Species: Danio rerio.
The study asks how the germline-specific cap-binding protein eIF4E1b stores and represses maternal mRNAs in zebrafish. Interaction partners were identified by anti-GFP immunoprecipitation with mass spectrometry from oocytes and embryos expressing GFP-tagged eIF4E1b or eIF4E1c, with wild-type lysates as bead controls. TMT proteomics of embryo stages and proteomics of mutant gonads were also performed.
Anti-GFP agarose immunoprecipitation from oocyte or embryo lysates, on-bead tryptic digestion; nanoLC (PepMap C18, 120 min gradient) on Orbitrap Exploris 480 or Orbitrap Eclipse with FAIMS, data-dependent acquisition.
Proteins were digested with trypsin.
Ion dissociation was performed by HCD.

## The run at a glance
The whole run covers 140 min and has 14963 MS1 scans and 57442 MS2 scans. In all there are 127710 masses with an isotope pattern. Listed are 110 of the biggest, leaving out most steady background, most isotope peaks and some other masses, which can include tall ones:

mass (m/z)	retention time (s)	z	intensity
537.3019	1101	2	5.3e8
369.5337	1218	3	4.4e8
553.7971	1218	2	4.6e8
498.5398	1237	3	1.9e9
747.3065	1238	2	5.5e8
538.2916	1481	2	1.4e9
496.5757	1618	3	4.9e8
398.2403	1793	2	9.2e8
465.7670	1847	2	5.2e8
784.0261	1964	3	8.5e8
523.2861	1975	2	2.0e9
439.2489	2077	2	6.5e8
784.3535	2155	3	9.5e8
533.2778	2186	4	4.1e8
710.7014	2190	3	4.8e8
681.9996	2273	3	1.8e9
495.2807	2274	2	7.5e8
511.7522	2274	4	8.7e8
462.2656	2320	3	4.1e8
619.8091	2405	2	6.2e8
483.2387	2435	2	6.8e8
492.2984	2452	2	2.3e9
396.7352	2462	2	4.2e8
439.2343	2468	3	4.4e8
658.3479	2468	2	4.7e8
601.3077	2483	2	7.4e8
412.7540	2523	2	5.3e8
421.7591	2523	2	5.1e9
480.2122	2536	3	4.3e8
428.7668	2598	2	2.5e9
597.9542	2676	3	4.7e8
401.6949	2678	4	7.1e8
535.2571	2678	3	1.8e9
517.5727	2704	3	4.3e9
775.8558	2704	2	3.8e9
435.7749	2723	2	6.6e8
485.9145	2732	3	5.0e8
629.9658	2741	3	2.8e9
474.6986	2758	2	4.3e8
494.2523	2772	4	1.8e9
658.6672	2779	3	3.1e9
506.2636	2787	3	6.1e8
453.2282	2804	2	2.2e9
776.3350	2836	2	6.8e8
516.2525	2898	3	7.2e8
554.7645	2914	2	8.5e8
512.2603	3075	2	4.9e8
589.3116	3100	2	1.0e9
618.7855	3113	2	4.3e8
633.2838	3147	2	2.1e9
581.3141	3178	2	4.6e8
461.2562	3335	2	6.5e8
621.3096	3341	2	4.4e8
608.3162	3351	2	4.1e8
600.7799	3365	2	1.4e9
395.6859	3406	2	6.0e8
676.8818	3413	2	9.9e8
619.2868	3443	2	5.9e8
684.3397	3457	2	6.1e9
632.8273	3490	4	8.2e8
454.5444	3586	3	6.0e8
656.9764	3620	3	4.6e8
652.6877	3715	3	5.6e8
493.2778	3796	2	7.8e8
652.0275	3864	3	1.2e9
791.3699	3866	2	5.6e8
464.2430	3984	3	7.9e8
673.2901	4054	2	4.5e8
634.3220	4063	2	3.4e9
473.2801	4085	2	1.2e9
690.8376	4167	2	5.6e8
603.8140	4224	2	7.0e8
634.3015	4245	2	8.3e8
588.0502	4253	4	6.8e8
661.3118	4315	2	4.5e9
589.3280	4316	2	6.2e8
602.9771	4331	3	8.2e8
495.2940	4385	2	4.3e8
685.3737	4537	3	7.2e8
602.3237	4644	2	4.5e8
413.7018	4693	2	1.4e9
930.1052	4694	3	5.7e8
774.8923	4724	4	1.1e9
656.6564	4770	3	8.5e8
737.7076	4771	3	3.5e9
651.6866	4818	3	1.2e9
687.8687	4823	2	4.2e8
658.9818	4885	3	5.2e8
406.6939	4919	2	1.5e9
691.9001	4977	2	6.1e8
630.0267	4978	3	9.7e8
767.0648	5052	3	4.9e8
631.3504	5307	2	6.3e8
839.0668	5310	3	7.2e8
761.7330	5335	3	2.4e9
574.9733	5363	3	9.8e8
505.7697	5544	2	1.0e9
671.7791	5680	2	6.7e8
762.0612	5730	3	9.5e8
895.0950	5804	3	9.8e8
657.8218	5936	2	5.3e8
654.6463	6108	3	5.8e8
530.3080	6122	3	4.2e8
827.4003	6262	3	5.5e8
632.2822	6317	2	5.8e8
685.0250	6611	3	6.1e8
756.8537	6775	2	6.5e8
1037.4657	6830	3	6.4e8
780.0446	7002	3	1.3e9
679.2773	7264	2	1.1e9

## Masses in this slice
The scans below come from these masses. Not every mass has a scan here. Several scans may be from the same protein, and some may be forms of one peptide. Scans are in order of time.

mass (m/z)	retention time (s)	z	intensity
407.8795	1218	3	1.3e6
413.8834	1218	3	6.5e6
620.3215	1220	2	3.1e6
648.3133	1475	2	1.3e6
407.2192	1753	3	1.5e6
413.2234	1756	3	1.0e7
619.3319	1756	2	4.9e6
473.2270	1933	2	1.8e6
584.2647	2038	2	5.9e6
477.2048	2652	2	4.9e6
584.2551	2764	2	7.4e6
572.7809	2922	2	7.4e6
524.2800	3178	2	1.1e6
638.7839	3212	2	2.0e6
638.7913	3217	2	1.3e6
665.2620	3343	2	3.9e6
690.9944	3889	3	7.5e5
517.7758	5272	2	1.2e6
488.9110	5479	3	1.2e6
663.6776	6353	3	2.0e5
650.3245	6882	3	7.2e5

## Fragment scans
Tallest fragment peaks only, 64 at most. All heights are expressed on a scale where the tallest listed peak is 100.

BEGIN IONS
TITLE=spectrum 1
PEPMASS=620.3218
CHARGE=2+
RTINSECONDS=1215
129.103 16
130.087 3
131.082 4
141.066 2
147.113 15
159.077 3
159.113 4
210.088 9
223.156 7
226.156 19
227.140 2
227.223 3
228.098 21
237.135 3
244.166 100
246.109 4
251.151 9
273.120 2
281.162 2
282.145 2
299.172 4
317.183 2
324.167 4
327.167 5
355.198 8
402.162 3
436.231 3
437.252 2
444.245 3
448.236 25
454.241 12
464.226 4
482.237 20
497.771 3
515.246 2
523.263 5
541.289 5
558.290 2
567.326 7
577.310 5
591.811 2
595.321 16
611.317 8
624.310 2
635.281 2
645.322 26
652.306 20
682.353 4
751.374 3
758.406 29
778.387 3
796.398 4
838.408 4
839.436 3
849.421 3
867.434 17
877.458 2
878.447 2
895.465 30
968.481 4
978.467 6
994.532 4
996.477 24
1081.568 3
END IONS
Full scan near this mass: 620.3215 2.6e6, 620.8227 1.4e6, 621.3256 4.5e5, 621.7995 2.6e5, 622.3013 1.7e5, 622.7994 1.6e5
First choice: GTSVHISNAEPK 99%
Source protein: a variant or close relative of TAR DNA-binding protein 43 isoform X1 (tardbpb, A0AC58JQD8)
Peak annotations: 244.166 is y2, 895.465 is y8, 758.406 is y7, 645.322 is y6, 448.236 is y8(2+), 996.477 is b10, 228.098 is b3-H2O, 482.237 is b5, 226.156 is y2-H2O, 867.434 is b9, 595.321 is b6, 129.103 is y1-H2O, 147.113 is y1, 454.241 is a5, 251.151 is int(HI), 355.198 is y3-H2O, 611.317 is prec-H2O(2+), 567.326 is a6, 223.156 is int(HI-CO), 978.467 is b10-H2O, 327.167 is b4-H2O, 541.289 is y10(2+), 577.310 is b6-H2O, 796.398 is b8, 968.481 is a10, 324.167 is int(SVH), 131.082 is a2, 464.226 is b5-H2O, 682.353 is b7, 246.109 is b3, 994.532 is y9, 497.771 is y9(2+), 839.436 is a9, 237.135 is int(VH), 130.087 is y1-NH3, 159.077 is b2, 1081.568 is y10, 849.421 is b9-H2O, 778.387 is b8-H2O, 402.162 is int(SNAE), 444.245 is y4, 877.458 is y8-H2O, 591.811 is y11(2+), 227.140 is y2-NH3, 558.290 is y5, 437.252 is int(SVHI), 141.066 is b2-H2O, 273.120 is int(SNA), 878.447 is y8-NH3

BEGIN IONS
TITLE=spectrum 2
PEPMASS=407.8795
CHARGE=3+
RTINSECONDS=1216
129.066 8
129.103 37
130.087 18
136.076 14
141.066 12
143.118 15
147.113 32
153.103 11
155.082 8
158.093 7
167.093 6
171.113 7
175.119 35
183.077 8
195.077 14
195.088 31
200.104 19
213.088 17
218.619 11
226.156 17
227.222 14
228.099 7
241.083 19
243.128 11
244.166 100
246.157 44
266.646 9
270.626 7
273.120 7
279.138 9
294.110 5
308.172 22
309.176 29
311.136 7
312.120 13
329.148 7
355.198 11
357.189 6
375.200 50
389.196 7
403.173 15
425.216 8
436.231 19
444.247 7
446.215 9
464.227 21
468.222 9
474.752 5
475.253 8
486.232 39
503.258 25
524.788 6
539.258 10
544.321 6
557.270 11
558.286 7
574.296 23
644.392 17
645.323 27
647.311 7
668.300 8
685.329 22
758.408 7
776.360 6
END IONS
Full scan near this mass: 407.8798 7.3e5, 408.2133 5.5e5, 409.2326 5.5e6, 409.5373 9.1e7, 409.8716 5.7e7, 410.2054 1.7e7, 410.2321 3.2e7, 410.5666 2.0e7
Relative to scan 1, the neutral mass is about 18.01 Da lighter. Recurring here: that scan's y1, y2, y4, y5, y6 and y7. Moved by the same mass: that scan's b2 to 141.066, b3 to 228.099, b5 to 464.227.
First choice: GT(-18.01)SVHISNAEPK 60% / GTS(-18.01)VHISNAEPK 30%
Source protein: a variant or close relative of TAR DNA-binding protein 43 isoform X1 (tardbpb, A0AC58JQD8)
Peak annotations, taking the likeliest candidate: 244.166 is y2, 129.103 is y1-H2O, 147.113 is y1, 645.323 is y6, 574.296 is y11-NH3(2+), 464.227 is b5, 436.231 is a5, 200.104 is a3, 130.087 is y1-NH3, 226.156 is y2-H2O, 141.066 is b2, 355.198 is y3-H2O, 446.215 is b5-H2O, 425.216 is b9(2+), 758.408 is y7, 558.286 is y5, 444.247 is y4, 273.120 is int(SNA), 228.099 is b3

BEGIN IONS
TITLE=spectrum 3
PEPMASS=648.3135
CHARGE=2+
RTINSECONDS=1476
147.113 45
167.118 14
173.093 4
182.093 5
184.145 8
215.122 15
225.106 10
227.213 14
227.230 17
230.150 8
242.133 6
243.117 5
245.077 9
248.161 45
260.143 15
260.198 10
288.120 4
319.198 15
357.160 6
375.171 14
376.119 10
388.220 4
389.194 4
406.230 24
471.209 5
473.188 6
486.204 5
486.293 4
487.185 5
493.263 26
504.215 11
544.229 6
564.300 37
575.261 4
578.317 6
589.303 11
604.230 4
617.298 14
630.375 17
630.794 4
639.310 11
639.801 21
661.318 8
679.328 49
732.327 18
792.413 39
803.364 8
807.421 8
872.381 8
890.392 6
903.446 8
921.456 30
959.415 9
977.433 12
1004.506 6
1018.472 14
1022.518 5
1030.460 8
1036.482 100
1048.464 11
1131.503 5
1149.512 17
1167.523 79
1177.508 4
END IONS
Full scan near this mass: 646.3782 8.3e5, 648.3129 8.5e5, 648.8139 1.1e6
First choice: KMDEIDASSATK 99%
Source protein: TAR DNA-binding protein 43 isoform X1 (tardbpb, A0AC58JQD8)
Peak annotations: 1036.482 is y10, 1167.523 is y11, 679.328 is y7, 147.113 is y1, 248.161 is y2, 792.413 is y8, 564.300 is y6, 921.456 is y9, 493.263 is y5, 406.230 is y4, 639.801 is prec-NH3(2+), 732.327 is b6, 1149.512 is b11, 260.143 is b2, 319.198 is y3, 375.171 is b3, 1018.472 is y10-H2O, 617.298 is b5, 977.433 is b9, 639.310 is prec-H2O(2+), 1048.464 is b10, 589.303 is a5, 504.215 is b4, 376.119 is int(MDE), 245.077 is int(DE), 959.415 is b9-H2O, 230.150 is y2-H2O, 1030.460 is b10-H2O, 661.318 is y7-H2O, 903.446 is y9-H2O, 803.364 is b7, 872.381 is b8-H2O, 890.392 is b8, 357.160 is b3-H2O, 473.188 is int(DEID), 242.133 is b2-H2O, 487.185 is b4-NH3, 243.117 is b2-NH3, 486.204 is b4-H2O, 1131.503 is b11-H2O, 388.220 is y4-H2O, 575.261 is b11(2+), 173.093 is int(AT)

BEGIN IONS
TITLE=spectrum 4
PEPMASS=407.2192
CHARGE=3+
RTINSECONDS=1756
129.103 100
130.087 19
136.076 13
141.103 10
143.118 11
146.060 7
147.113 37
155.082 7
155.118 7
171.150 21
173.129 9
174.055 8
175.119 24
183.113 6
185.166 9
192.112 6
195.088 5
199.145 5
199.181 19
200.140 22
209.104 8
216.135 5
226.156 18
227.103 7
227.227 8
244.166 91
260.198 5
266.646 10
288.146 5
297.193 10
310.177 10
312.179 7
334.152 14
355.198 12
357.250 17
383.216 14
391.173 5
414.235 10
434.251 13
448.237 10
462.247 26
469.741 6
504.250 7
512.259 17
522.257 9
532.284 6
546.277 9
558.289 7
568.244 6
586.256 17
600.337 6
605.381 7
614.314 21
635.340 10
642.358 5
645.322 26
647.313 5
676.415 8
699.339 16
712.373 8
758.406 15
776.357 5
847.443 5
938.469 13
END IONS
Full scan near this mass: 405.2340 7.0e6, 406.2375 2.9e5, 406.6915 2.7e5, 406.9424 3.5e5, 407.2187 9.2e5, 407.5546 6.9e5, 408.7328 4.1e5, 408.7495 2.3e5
First choice: GVS(-18.01)VHISNAEPK 85%
Source protein: TAR DNA-binding protein 43 isoform X1 (tardbpb, A0AC58JQD8)
Peak annotations: 129.103 is a2, 244.166 is y2, 147.113 is y1, 645.322 is y6, 462.247 is b5, 130.087 is y1-NH3, 226.156 is y2-H2O, 758.406 is y7, 434.251 is a5, 355.198 is y3-H2O, 448.237 is y8(2+), 558.289 is y5, 227.103 is int(EP), 532.284 is y10(2+), 847.443 is b9

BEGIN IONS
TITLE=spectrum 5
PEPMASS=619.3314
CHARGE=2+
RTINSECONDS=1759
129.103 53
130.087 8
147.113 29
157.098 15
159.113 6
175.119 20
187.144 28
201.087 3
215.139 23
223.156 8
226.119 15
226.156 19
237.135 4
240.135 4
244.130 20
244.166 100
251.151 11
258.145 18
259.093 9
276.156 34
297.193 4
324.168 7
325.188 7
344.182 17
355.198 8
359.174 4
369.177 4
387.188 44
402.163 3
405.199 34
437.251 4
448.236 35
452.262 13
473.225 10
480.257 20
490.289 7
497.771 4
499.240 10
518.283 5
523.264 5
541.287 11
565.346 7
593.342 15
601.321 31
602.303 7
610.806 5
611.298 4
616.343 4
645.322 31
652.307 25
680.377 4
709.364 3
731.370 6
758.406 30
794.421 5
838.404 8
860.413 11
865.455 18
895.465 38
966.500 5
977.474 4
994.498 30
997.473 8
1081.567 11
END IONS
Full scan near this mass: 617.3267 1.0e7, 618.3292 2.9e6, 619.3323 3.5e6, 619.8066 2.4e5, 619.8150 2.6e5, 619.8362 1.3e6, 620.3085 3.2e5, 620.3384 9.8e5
Relative to scan 4, this peptide measures about 18.01 Da heavier. Recurring here: that scan's y1, y2, y6, y7 and y8(2+). Moved by the same mass, divided by the ion's charge: scan 4's b5 to 480.257, b9 to 865.455, y10(2+) to 541.287.
First choice: GVSVHISNAEPK 99%
Source protein: TAR DNA-binding protein 43 isoform X1 (tardbpb, A0AC58JQD8)
Peak annotations: 244.166 is y2, 129.103 is a2, 895.465 is y8, 448.236 is y8(2+), 645.322 is y6, 758.406 is y7, 994.498 is b10, 147.113 is y1, 480.257 is b5, 244.130 is b3, 226.156 is y2-H2O, 865.455 is b9, 226.119 is b3-H2O, 593.342 is b6, 157.098 is b2, 452.262 is a5, 541.287 is y10(2+), 251.151 is int(HI), 1081.567 is y10, 130.087 is y1-NH3, 355.198 is y3-H2O, 223.156 is int(HI-CO), 325.188 is b4-H2O, 324.168 is int(SVH), 565.346 is a6, 966.500 is a10, 794.421 is b8, 977.474 is b10-NH3, 680.377 is b7, 237.135 is int(VH), 497.771 is y9(2+), 437.251 is int(SVHI), 402.163 is int(SNAE), 201.087 is int(AE)

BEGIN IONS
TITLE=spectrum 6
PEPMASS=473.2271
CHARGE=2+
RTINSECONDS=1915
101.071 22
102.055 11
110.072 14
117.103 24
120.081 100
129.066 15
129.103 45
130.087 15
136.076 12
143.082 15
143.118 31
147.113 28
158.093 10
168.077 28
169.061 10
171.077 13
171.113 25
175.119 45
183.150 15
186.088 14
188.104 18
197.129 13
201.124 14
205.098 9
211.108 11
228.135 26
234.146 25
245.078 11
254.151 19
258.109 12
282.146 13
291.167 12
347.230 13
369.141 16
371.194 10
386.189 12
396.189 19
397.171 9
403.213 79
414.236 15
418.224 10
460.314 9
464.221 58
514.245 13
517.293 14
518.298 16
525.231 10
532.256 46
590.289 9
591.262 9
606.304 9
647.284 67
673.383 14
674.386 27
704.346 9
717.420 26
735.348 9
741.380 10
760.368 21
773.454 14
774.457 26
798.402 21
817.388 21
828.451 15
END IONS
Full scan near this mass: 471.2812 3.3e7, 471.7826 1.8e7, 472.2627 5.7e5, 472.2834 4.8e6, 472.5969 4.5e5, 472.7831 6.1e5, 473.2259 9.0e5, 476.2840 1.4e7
First choice: QGIDEPMR 99%
Source protein: TAR DNA-binding protein 43 isoform X1 (tardbpb, A0AC58JQD8)
Peak annotations: 403.213 is y3, 647.284 is y5, 464.221 is prec-H2O(2+), 532.256 is y4, 175.119 is y1, 168.077 is b2-H2O, 101.071 is a1, 760.368 is y6, 817.388 is y7, 396.189 is b4-H2O, 186.088 is b2, 514.245 is y4-H2O, 282.146 is b3-NH3, 386.189 is y3-NH3, 102.055 is immonium E, 158.093 is a2, 525.231 is b5-H2O, 169.061 is b2-NH3, 397.171 is b4-NH3

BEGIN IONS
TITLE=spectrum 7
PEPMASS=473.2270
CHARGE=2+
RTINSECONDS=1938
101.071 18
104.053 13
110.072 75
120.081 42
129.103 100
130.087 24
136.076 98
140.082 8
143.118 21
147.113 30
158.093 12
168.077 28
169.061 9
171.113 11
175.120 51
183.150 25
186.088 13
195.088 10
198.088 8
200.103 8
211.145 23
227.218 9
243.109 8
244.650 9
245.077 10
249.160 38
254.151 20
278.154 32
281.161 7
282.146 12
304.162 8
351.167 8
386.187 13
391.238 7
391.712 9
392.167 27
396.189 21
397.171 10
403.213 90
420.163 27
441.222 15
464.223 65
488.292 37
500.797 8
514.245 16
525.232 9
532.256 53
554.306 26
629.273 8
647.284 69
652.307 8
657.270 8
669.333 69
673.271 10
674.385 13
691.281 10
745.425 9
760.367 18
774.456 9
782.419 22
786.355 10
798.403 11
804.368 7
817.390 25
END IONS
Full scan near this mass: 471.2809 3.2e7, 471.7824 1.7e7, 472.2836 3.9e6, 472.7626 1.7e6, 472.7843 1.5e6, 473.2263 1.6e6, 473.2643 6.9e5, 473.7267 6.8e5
The same precursor as scan 6 and at about the same time. The peaks in common include scan 6's b2, y1, y3, y4, y5, y6 and y7.
First choice: QGIDEPMR 99%
Source protein: TAR DNA-binding protein 43 isoform X1 (tardbpb, A0AC58JQD8)
Peak annotations: 403.213 is y3, 647.284 is y5, 464.223 is prec-H2O(2+), 532.256 is y4, 175.120 is y1, 168.077 is b2-H2O, 817.390 is y7, 396.189 is b4-H2O, 101.071 is a1, 760.367 is y6, 514.245 is y4-H2O, 386.187 is y3-NH3, 104.053 is immonium M, 186.088 is b2, 158.093 is a2, 282.146 is b3-NH3, 397.171 is b4-NH3, 525.232 is b5-H2O, 169.061 is b2-NH3, 629.273 is y5-H2O, 281.161 is b3-H2O

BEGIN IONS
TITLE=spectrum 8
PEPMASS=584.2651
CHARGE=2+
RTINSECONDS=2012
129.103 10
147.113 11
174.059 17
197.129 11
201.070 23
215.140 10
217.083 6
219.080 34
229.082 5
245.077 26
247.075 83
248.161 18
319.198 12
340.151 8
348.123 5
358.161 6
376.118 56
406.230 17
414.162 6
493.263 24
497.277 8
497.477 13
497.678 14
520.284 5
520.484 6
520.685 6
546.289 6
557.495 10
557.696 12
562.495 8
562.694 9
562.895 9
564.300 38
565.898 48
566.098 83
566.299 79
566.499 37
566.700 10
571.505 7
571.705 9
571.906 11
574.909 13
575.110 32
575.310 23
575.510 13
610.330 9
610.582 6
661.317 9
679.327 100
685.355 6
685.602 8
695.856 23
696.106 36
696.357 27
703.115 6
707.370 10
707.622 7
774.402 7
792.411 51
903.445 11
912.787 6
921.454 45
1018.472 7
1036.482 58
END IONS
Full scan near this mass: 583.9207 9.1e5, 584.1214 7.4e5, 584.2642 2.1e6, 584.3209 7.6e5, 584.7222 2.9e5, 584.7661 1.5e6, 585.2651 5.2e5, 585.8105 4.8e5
Against scan 3, the neutral mass is about 128.10 Da lighter. Recurring here: that scan's y3, y4, y5, y6, y7, y8, y9 and y10. Shifted by that mass: scan 3's b3 to 247.075 (b2 here), b4 to 376.118 (b3 here).
First choice: MDEIDASSATK 99%
Source protein: TAR DNA-binding protein 43 isoform X1 (tardbpb, A0AC58JQD8)
Peak annotations: 679.327 is y7, 247.075 is b2, 1036.482 is y10, 376.118 is b3, 792.411 is y8, 921.454 is y9, 564.300 is y6, 219.080 is a2, 245.077 is int(DE), 493.263 is y5, 248.161 is y2, 406.230 is y4, 319.198 is y3, 147.113 is y1, 903.445 is y9-H2O, 129.103 is y1-H2O, 661.317 is y7-H2O, 340.151 is int(DEI-H2O), 774.402 is y8-H2O, 1018.472 is y10-H2O, 217.083 is int(DE-CO), 358.161 is int(DEI), 546.289 is y6-H2O, 348.123 is a3

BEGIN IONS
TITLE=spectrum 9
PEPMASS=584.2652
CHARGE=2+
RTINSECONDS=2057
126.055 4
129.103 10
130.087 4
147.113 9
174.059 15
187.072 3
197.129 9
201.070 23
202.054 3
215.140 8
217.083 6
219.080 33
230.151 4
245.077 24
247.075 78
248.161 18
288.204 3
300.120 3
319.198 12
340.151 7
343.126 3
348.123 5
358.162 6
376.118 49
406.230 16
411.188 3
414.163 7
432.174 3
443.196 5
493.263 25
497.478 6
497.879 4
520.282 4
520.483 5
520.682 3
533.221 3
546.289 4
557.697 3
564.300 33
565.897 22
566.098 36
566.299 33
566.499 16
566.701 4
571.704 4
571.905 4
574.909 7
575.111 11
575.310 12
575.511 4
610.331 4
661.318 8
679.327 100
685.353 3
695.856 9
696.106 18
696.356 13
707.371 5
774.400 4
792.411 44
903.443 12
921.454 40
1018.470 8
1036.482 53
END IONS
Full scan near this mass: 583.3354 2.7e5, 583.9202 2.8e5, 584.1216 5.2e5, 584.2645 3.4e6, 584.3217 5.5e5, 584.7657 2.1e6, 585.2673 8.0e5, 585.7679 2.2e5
The same precursor as scan 8. Recurring here: scan 8's y3, y4, y5, y6, y7, y8, y9 and y10.
First choice: MDEIDASSATK 99%
Source protein: TAR DNA-binding protein 43 isoform X1 (tardbpb, A0AC58JQD8)
Peak annotations: 679.327 is y7, 247.075 is b2, 1036.482 is y10, 376.118 is b3, 792.411 is y8, 921.454 is y9, 564.300 is y6, 219.080 is a2, 493.263 is y5, 245.077 is int(DE), 248.161 is y2, 406.230 is y4, 903.443 is y9-H2O, 319.198 is y3, 129.103 is y1-H2O, 147.113 is y1, 661.318 is y7-H2O, 1018.470 is y10-H2O, 340.151 is int(DEI-H2O), 217.083 is int(DE-CO), 358.162 is int(DEI), 348.123 is a3, 774.400 is y8-H2O, 230.151 is y2-H2O, 546.289 is y6-H2O, 130.087 is y1-NH3, 187.072 is int(DA)

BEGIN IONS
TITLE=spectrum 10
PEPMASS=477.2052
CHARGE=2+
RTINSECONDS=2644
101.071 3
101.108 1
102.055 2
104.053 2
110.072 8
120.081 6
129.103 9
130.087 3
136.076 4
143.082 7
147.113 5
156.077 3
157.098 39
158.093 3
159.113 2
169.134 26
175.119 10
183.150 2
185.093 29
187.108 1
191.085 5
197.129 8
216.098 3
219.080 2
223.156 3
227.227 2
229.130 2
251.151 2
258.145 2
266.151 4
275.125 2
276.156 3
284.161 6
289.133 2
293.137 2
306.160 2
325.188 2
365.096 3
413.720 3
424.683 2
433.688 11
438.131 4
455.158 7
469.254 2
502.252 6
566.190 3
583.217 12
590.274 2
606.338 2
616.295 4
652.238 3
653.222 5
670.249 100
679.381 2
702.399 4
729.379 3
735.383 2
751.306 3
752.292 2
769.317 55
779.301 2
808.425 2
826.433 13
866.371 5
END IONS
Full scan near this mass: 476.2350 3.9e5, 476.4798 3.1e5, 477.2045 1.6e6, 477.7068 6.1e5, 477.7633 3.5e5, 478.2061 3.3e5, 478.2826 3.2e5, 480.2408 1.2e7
First choice: SPVSQC[+45.9877]MR 90%
Source protein: TAR DNA-binding protein 43 isoform X1 (tardbpb, A0AC58JQD8)
Peak annotations: 670.249 is y5, 769.317 is y6, 157.098 is a2, 185.093 is b2, 169.134 is int(PV-CO), 583.217 is y4, 433.688 is y7(2+), 175.119 is y1, 197.129 is int(PV), 455.158 is y3, 284.161 is b3, 653.222 is y5-NH3, 866.371 is y7, 266.151 is b3-H2O, 438.131 is y3-NH3, 566.190 is y4-NH3, 652.238 is y5-H2O, 216.098 is int(SQ), 365.096 is int(SQC[+45.9877]), 158.093 is y1-NH3, 101.071 is immonium Q, 751.306 is y6-H2O, 104.053 is immonium M, 289.133 is y2-NH3, 306.160 is y2, 424.683 is y7-H2O(2+), 159.113 is int(VS-CO), 752.292 is y6-NH3, 187.108 is int(VS)

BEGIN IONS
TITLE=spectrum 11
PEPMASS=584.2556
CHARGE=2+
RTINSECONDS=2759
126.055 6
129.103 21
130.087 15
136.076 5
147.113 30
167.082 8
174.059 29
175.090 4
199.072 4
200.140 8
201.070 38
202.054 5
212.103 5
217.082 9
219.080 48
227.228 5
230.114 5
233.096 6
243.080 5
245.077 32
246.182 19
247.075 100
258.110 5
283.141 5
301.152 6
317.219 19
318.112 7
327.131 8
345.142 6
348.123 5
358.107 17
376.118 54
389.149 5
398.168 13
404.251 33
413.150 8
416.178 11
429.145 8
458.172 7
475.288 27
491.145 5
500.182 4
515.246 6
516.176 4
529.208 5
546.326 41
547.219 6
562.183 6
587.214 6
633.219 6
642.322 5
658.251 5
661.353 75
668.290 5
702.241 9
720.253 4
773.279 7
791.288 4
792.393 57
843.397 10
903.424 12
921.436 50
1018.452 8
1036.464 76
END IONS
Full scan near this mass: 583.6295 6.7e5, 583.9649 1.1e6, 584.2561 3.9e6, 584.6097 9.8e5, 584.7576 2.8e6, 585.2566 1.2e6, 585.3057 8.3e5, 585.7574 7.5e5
First choice: MDEMDAASAVK 99%
Source protein: a variant or close relative of TAR DNA-binding protein 43 isoform X1 (tardbpb, A0AC58JQD8)
Peak annotations: 247.075 is b2, 1036.464 is y10, 661.353 is y7, 792.393 is y8, 376.118 is b3, 921.436 is y9, 219.080 is a2, 546.326 is y6, 404.251 is y4, 245.077 is int(DE), 147.113 is y1, 475.288 is y5, 129.103 is y1-H2O, 246.182 is y2, 317.219 is y3, 358.107 is b3-H2O, 130.087 is y1-NH3, 903.424 is y9-H2O, 217.082 is int(DE-CO), 1018.452 is y10-H2O, 318.112 is int(MDA), 345.142 is int(DAAS), 301.152 is int(AASA), 491.145 is int(DEMD), 258.110 is int(DAA), 230.114 is int(AAS), 212.103 is int(AAS-H2O), 348.123 is a3, 389.149 is int(MDAA)

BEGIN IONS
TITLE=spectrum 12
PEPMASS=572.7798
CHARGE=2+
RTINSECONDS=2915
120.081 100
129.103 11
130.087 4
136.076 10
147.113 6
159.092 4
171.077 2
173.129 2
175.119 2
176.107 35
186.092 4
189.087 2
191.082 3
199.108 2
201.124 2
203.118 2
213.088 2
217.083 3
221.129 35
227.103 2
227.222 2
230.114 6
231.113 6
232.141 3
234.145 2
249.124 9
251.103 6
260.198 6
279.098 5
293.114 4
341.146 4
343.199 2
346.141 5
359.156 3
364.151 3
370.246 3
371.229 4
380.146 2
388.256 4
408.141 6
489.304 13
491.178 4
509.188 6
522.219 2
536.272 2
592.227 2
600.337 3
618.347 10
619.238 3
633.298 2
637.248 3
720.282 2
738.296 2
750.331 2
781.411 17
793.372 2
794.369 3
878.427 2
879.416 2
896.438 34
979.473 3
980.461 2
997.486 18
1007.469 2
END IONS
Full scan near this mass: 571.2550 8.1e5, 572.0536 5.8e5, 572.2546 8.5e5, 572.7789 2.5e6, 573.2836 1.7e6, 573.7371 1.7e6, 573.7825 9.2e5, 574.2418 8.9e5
First choice: FTDYETQIK 99%
Source protein: a variant or close relative of TAR DNA-binding protein 43 isoform X1 (tardbpb, A0AC58JQD8)
Peak annotations: 120.081 is immonium F, 221.129 is a2, 896.438 is y7, 997.486 is y8, 781.411 is y6, 489.304 is y4, 129.103 is y1-H2O, 618.347 is y5, 136.076 is immonium Y, 249.124 is b2, 147.113 is y1, 231.113 is b2-H2O, 251.103 is int(DY-CO), 260.198 is y2, 408.141 is int(DYE), 509.188 is int(TDYE), 230.114 is int(TQ), 346.141 is b3-H2O, 279.098 is int(DY), 388.256 is y3, 130.087 is y1-NH3, 371.229 is y3-NH3, 293.114 is int(YE), 341.146 is int(ETQ-H2O), 217.083 is int(TD), 359.156 is int(ETQ), 364.151 is b3, 370.246 is y3-H2O, 600.337 is y5-H2O, 979.473 is y8-H2O, 878.427 is y7-H2O, 189.087 is int(TD-CO), 522.219 is int(YETQ), 980.461 is y8-NH3, 879.416 is y7-NH3, 380.146 is int(TDY), 343.199 is int(TQI)

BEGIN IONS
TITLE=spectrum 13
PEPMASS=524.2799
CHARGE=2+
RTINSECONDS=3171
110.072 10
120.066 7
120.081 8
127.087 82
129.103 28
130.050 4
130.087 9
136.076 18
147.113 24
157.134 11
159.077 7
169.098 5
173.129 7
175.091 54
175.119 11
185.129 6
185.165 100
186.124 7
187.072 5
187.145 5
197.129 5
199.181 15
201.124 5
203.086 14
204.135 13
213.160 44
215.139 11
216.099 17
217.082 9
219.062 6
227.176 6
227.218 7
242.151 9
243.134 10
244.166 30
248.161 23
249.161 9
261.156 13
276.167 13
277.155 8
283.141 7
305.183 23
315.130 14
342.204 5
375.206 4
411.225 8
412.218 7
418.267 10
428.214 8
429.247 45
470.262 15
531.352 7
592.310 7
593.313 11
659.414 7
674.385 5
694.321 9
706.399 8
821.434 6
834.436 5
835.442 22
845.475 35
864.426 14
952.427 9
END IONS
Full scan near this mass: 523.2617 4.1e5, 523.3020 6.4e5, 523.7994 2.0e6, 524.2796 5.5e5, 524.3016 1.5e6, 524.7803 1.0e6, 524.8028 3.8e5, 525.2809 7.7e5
First choice: AMGEQLLTGK 99%
Source protein: Pumilio homolog 1 (pum1, S6B5C2)
Peak annotations: 175.091 is a2, 845.475 is y8, 129.103 is y1-H2O, 147.113 is y1, 305.183 is y3, 315.130 is int(GEQ), 203.086 is b2, 204.135 is y2, 418.267 is y4, 130.087 is y1-NH3, 428.214 is int(GEQL), 659.414 is y6, 186.124 is y2-H2O, 531.352 is y5

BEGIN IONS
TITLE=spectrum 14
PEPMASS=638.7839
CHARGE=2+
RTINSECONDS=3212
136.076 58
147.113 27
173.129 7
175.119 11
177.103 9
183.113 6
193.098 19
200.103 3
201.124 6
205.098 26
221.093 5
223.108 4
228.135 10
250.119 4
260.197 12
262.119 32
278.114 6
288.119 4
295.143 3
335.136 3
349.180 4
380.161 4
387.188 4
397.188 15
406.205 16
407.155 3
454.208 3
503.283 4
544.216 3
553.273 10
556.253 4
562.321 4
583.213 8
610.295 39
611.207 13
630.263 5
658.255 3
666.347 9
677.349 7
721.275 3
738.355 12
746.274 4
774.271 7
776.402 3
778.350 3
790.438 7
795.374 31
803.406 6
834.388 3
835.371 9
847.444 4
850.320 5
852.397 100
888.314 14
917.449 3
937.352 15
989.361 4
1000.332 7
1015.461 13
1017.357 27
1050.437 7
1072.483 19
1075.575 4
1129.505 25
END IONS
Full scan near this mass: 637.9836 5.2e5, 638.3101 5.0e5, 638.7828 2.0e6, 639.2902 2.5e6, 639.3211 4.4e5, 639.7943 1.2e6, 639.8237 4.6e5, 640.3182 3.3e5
First choice: FGGYGGQGFGSSR 90%
Source protein: a variant or close relative of TAR DNA-binding protein 43 isoform X1 (tardbpb, A0AC58JQD8)
Peak annotations: 852.397 is y9, 136.076 is immonium Y, 610.295 is y6, 262.119 is b3, 795.374 is y8, 205.098 is b2, 1129.505 is y12, 193.098 is int(GY-CO), 1072.483 is y11, 406.205 is y4, 1015.461 is y10, 738.355 is y7, 175.119 is y1, 553.273 is y5, 835.371 is y9-NH3, 177.103 is a2, 278.114 is int(GGY), 221.093 is int(GY), 556.253 is y12-H2O(2+), 349.180 is y3, 778.350 is y8-NH3, 834.388 is y9-H2O, 335.136 is int(GGYG)

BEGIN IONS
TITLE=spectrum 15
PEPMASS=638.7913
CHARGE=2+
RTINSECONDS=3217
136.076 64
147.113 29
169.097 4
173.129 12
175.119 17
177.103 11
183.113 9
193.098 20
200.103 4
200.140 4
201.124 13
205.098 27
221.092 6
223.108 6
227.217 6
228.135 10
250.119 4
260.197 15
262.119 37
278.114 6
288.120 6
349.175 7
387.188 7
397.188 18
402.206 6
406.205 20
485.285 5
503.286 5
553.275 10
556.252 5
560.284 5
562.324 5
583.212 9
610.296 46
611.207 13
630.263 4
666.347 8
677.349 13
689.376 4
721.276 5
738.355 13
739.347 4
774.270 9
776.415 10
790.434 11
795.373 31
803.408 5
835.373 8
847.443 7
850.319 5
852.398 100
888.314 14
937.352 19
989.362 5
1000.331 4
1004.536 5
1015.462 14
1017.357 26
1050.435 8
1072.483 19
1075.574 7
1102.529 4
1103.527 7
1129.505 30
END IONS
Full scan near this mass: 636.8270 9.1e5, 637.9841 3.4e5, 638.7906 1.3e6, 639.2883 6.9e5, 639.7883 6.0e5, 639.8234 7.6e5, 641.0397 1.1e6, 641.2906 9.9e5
Same precursor as scan 14 and at about the same time. The peaks in common include that scan's y5, y6, y7, y8, y9, y10, y11 and y12.
First choice: FGGYGGQGFGSSR 99%
Source protein: a variant or close relative of TAR DNA-binding protein 43 isoform X1 (tardbpb, A0AC58JQD8)
Peak annotations: 852.398 is y9, 136.076 is immonium Y, 610.296 is y6, 262.119 is b3, 795.373 is y8, 1129.505 is y12, 205.098 is b2, 193.098 is int(GY-CO), 406.205 is y4, 1072.483 is y11, 175.119 is y1, 1015.462 is y10, 738.355 is y7, 177.103 is a2, 553.275 is y5, 835.373 is y9-NH3, 278.114 is int(GGY), 221.092 is int(GY), 556.252 is y12-H2O(2+)

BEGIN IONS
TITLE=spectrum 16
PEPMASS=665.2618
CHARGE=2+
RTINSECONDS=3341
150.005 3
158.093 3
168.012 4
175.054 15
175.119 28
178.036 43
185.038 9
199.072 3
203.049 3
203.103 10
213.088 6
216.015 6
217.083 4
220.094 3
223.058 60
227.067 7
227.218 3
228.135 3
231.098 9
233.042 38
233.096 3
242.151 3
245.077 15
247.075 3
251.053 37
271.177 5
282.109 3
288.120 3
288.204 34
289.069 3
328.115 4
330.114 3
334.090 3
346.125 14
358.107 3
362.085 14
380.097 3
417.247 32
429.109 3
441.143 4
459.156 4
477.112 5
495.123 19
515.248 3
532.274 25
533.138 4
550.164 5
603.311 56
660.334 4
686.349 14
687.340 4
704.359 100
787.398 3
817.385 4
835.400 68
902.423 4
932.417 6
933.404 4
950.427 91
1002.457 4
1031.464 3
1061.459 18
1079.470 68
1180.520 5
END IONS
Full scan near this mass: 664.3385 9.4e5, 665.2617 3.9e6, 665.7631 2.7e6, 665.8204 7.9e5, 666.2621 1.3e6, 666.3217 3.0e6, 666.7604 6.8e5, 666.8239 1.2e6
First choice: C[+45.9877]TEDMTADELR 90%
Source protein: TAR DNA-binding protein 43 isoform X1 (tardbpb, A0AC58JQD8)
Peak annotations: 704.359 is y6, 950.427 is y8, 835.400 is y7, 1079.470 is y9, 223.058 is a2, 603.311 is y5, 233.042 is b2-H2O, 251.053 is b2, 288.204 is y2, 417.247 is y3, 175.119 is y1, 532.274 is y4, 495.123 is b4, 1061.459 is y9-H2O, 245.077 is int(ED), 346.125 is int(TED), 362.085 is b3-H2O, 686.349 is y6-H2O, 203.103 is int(TE-CO), 231.098 is int(TE), 227.067 is int(ED-H2O), 932.417 is y8-H2O, 213.088 is int(TE-H2O), 1180.520 is y10, 477.112 is b4-H2O, 271.177 is y2-NH3, 217.083 is int(ED-CO), 933.404 is y8-NH3, 328.115 is int(TED-H2O), 817.385 is y7-H2O, 233.096 is int(MT), 247.075 is int(DM), 158.093 is y1-NH3, 380.097 is b3, 515.248 is y4-NH3, 288.120 is int(TAD)

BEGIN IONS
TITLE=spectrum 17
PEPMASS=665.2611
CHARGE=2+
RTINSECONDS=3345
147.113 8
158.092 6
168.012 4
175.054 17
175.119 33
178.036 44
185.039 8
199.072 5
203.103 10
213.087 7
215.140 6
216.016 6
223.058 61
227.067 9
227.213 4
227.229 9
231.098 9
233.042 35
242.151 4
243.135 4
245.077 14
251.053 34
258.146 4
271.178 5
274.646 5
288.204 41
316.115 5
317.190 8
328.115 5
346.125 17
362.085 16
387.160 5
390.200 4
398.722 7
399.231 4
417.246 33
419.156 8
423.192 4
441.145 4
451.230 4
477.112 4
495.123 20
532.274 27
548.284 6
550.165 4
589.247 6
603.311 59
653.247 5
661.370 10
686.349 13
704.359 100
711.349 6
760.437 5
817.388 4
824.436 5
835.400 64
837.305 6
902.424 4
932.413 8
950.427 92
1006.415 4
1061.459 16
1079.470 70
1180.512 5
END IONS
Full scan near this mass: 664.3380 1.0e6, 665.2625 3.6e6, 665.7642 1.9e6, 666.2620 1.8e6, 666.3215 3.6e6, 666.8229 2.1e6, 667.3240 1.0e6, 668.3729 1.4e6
The same precursor as scan 16 and at about the same time. Recurring here: that scan's y3, y4, y5, y6, y7, y8, y9 and y10.
First choice: C[+45.9877]TEDMTADELR 90%
Source protein: TAR DNA-binding protein 43 isoform X1 (tardbpb, A0AC58JQD8)
Peak annotations: 704.359 is y6, 950.427 is y8, 1079.470 is y9, 835.400 is y7, 223.058 is a2, 603.311 is y5, 288.204 is y2, 233.042 is b2-H2O, 251.053 is b2, 175.119 is y1, 417.246 is y3, 532.274 is y4, 495.123 is b4, 346.125 is int(TED), 1061.459 is y9-H2O, 362.085 is b3-H2O, 245.077 is int(ED), 686.349 is y6-H2O, 203.103 is int(TE-CO), 231.098 is int(TE), 227.067 is int(ED-H2O), 932.413 is y8-H2O, 213.087 is int(TE-H2O), 158.092 is y1-NH3, 215.140 is int(EL-CO), 316.115 is int(ADE), 1180.512 is y10, 328.115 is int(TED-H2O), 271.178 is y2-NH3, 477.112 is b4-H2O, 817.388 is y7-H2O, 243.135 is int(EL)

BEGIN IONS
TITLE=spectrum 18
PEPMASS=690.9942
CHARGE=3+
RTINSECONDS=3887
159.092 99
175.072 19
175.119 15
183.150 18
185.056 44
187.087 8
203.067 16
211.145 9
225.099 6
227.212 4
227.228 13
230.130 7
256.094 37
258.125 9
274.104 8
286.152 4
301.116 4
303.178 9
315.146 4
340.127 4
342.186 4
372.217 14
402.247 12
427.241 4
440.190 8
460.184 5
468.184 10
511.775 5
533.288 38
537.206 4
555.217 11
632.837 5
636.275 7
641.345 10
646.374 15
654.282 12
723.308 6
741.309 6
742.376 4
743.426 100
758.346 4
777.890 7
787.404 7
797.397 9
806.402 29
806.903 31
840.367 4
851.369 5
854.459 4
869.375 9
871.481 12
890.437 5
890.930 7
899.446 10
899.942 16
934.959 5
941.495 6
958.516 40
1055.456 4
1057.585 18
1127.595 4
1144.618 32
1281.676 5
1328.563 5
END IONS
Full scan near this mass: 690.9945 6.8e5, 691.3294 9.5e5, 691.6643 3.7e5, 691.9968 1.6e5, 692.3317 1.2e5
First choice: DSAWGASDHSVSQPIMVQR 99%
Source protein: Pumilio homolog 1 (pum1, S6B5C2)
Peak annotations: 743.426 is y6, 159.092 is immonium W, 185.056 is b2-H2O, 958.516 is y8, 533.288 is y4, 256.094 is b3-H2O, 1144.618 is y10, 806.903 is y15(2+)+i, 806.402 is y15(2+), 175.072 is a2, 1057.585 is y9, 183.150 is int(PI-CO), 899.942 is y16(2+)+i, 203.067 is b2, 646.374 is y5, 175.119 is y1, 372.217 is y6(2+), 402.247 is y3, 871.481 is y7, 899.446 is y16(2+), 641.345 is y11(2+), 797.397 is y15-H2O(2+), 303.178 is y2, 258.125 is int(AW), 211.145 is int(PI), 274.104 is b3, 230.130 is int(AW-CO), 890.930 is y16-NH3(2+), 777.890 is y14(2+), 225.099 is int(HS), 941.495 is y8-NH3, 460.184 is b4, 934.959 is y17(2+), 890.437 is y16-H2O(2+), 1328.563 is b13, 1281.676 is y11, 286.152 is y2-NH3, 340.127 is int(SDH), 1127.595 is y10-NH3, 315.146 is int(AWG), 854.459 is y7-NH3, 742.376 is y13(2+), 342.186 is int(PIM)

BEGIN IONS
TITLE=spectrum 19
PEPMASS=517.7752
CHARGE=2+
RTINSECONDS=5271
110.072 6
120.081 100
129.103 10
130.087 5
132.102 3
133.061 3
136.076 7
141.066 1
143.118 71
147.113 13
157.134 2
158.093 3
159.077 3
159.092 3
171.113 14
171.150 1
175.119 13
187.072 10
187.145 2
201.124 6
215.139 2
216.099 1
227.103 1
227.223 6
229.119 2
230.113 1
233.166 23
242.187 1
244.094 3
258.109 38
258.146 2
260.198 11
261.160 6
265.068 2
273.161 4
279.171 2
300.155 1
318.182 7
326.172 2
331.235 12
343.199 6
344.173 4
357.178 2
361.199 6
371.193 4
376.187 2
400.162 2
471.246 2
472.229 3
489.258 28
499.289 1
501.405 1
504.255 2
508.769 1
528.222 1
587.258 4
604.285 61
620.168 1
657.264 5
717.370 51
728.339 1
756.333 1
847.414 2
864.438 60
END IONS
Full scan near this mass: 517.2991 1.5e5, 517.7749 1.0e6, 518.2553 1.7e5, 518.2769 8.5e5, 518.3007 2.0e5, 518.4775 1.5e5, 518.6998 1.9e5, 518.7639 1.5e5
First choice: GIFLDQWR 99%
Source protein: Pumilio homolog 1 (pum1, S6B5C2)
Peak annotations: 120.081 is immonium F, 143.118 is a2, 604.285 is y4, 864.438 is y6, 717.370 is y5, 489.258 is y3, 233.166 is int(IF-CO), 171.113 is b2, 175.119 is y1, 318.182 is b3, 261.160 is int(IF), 361.199 is y2, 201.124 is int(LD-CO), 344.173 is y2-NH3, 587.258 is y4-NH3, 159.092 is immonium W, 472.229 is y3-NH3, 244.094 is int(DQ), 158.093 is y1-NH3, 471.246 is y3-H2O, 376.187 is int(FLD), 847.414 is y6-NH3, 357.178 is int(LDQ), 229.119 is int(LD), 216.099 is int(DQ-CO), 508.769 is prec-H2O(2+)

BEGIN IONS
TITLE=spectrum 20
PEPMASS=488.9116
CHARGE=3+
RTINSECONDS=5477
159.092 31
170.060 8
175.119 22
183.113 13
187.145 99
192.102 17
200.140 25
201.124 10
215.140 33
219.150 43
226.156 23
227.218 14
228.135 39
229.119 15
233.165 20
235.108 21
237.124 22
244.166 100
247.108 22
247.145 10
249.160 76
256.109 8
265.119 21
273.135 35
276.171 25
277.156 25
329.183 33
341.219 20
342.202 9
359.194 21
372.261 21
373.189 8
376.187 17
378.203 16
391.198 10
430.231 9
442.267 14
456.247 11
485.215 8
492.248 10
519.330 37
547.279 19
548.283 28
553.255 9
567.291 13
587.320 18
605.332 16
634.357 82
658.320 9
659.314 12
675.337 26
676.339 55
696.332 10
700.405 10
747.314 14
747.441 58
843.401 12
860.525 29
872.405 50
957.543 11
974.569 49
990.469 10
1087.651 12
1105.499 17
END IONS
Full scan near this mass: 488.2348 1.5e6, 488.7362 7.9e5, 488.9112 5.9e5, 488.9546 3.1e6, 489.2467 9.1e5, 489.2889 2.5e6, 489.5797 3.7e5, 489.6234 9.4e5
First choice: VFLDFFEHAPDK 85%
Source protein: Pumilio homolog 3 (pum3, X1WGX5)
Peak annotations: 219.150 is a2, 359.194 is y3, 1105.499 is y9, 567.291 is y5, 843.401 is y7, 247.145 is b2, 990.469 is y8, 696.332 is y6, 430.231 is y4, 553.255 is y9(2+)
Probably co-isolated: IYTLNLLDFKPK, charge 3, m/z 488.95; its peaks: 244.166 is y2, 277.156 is b2, 372.261 is y3, 378.203 is b3, 519.330 is y4, 605.332 is b5, 634.357 is y5, 747.441 is y6, 860.525 is y7, 974.569 is y8, 1087.651 is y9

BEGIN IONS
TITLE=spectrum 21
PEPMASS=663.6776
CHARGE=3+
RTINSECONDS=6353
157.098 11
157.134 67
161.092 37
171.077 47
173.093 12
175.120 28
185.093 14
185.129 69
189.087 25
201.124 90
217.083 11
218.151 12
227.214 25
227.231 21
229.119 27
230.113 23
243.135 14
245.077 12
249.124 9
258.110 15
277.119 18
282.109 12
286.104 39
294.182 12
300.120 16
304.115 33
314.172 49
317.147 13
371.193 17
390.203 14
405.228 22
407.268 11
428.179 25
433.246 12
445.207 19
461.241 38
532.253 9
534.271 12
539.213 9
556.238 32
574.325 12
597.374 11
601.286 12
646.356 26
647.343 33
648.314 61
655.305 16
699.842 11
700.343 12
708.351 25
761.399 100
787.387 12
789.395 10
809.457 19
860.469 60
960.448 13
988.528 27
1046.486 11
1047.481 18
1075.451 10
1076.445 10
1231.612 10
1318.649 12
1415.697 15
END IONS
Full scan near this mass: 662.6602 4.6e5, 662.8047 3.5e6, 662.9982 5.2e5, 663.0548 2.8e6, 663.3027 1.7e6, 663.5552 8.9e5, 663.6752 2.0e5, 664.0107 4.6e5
First choice: ALEFIPSDQQVINEMVR 99%
Source protein: Pumilio homolog 1 (pum1, S6B5C2)
Peak annotations: 761.399 is y6, 185.129 is b2, 157.134 is a2, 648.314 is y5, 860.469 is y7, 314.172 is b3, 461.241 is b4, 556.238 is int(PSDQQ), 175.120 is y1, 988.528 is y8, 428.179 is int(PSDQ), 708.351 is y12(2+), 405.228 is y3, 277.119 is int(EF), 300.120 is int(PSD), 655.305 is int(PSDQQV), 1415.697 is y12, 185.093 is int(PS), 390.203 is int(LEF), 243.135 is int(LE), 534.271 is y4, 1318.649 is y11, 700.343 is y12-NH3(2+)+i, 574.325 is b5, 282.109 is int(PSD-H2O), 433.246 is a4, 699.842 is y12-NH3(2+), 157.098 is int(PS-CO), 1231.612 is y10, 249.124 is int(EF-CO)

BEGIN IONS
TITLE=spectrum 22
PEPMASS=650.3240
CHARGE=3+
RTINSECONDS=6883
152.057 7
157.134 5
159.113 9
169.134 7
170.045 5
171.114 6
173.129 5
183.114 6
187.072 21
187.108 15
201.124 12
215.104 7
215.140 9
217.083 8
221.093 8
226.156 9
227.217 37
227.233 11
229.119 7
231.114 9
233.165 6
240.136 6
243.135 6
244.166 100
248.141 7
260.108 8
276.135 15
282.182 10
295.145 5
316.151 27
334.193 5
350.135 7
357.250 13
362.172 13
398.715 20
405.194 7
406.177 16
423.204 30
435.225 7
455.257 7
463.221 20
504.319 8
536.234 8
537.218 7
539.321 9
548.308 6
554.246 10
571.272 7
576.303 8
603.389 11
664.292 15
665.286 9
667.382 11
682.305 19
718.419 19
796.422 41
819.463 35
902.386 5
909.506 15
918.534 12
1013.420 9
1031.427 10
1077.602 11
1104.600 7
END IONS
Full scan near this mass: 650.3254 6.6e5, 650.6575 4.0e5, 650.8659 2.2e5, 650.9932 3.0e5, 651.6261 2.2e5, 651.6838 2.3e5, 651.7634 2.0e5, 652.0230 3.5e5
First choice: QFFMQYGEVTDVFIPK 99%
Source protein: TAR DNA-binding protein 43 isoform X1 (tardbpb, A0AC58JQD8)
Peak annotations: 244.166 is y2, 819.463 is y7, 423.204 is b3, 316.151 is int(VTD), 187.072 is int(GE), 463.221 is int(TDVF), 682.305 is b5, 718.419 is y6, 406.177 is b3-NH3, 187.108 is int(DV-CO), 664.292 is b5-H2O, 276.135 is b2, 357.250 is y3, 362.172 is int(DVF), 918.534 is y8, 201.124 is int(VT), 603.389 is y5, 554.246 is b4, 1031.427 is b8, 226.156 is y2-H2O, 1013.420 is b8-H2O, 536.234 is b4-H2O, 260.108 is int(MQ), 221.093 is int(YG), 504.319 is y4, 217.083 is int(TD), 350.135 is int(YGE), 1104.600 is y10, 215.104 is int(DV), 248.141 is a2, 405.194 is b3-H2O, 229.119 is int(EV), 537.218 is b4-NH3, 183.114 is int(VT-H2O), 173.129 is int(VT-CO), 295.145 is int(FF), 902.386 is b7

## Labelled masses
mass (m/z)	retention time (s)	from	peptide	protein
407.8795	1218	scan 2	GT(-18.01)SVHISNAEPK (site uncertain)	a variant or close relative of tardbpb
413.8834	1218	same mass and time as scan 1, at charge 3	GTSVHISNAEPK	a variant or close relative of tardbpb
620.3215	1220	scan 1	GTSVHISNAEPK	a variant or close relative of tardbpb
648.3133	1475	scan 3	KMDEIDASSATK	tardbpb
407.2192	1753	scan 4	GVS(-18.01)VHISNAEPK	tardbpb
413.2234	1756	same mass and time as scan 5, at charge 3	GVSVHISNAEPK	tardbpb
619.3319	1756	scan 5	GVSVHISNAEPK	tardbpb
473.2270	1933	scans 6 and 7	QGIDEPMR	tardbpb
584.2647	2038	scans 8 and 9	MDEIDASSATK	tardbpb
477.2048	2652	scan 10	SPVSQC[+45.9877]MR	tardbpb
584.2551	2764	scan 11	MDEMDAASAVK	a variant or close relative of tardbpb
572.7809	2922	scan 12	FTDYETQIK	a variant or close relative of tardbpb
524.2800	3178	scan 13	AMGEQLLTGK	pum1
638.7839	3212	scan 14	FGGYGGQGFGSSR	a variant or close relative of tardbpb
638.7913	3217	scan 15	FGGYGGQGFGSSR	a variant or close relative of tardbpb
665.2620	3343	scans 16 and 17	C[+45.9877]TEDMTADELR	tardbpb
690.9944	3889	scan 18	DSAWGASDHSVSQPIMVQR	pum1
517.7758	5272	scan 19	GIFLDQWR	pum1
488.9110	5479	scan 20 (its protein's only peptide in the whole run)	VFLDFFEHAPDK	pum3 (rests on one peptide)
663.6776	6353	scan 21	ALEFIPSDQQVINEMVR	pum1
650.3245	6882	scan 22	QFFMQYGEVTDVFIPK	tardbpb

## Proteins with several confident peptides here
- Scans 1, 2, 3, 4, 5, 6, 7, 8, 9, 10, 11, 12, 14, 15, 16, 17 and 22: 11 peptides of TAR DNA-binding protein 43 isoform X1 (tardbpb, A0AC58JQD8) or of its close relatives.
- Scans 13, 18, 19 and 21: 4 peptides of Pumilio homolog 1 (pum1, S6B5C2). These scans cover residues 121-130, 145-171 and 905-921 of its 1152 residues.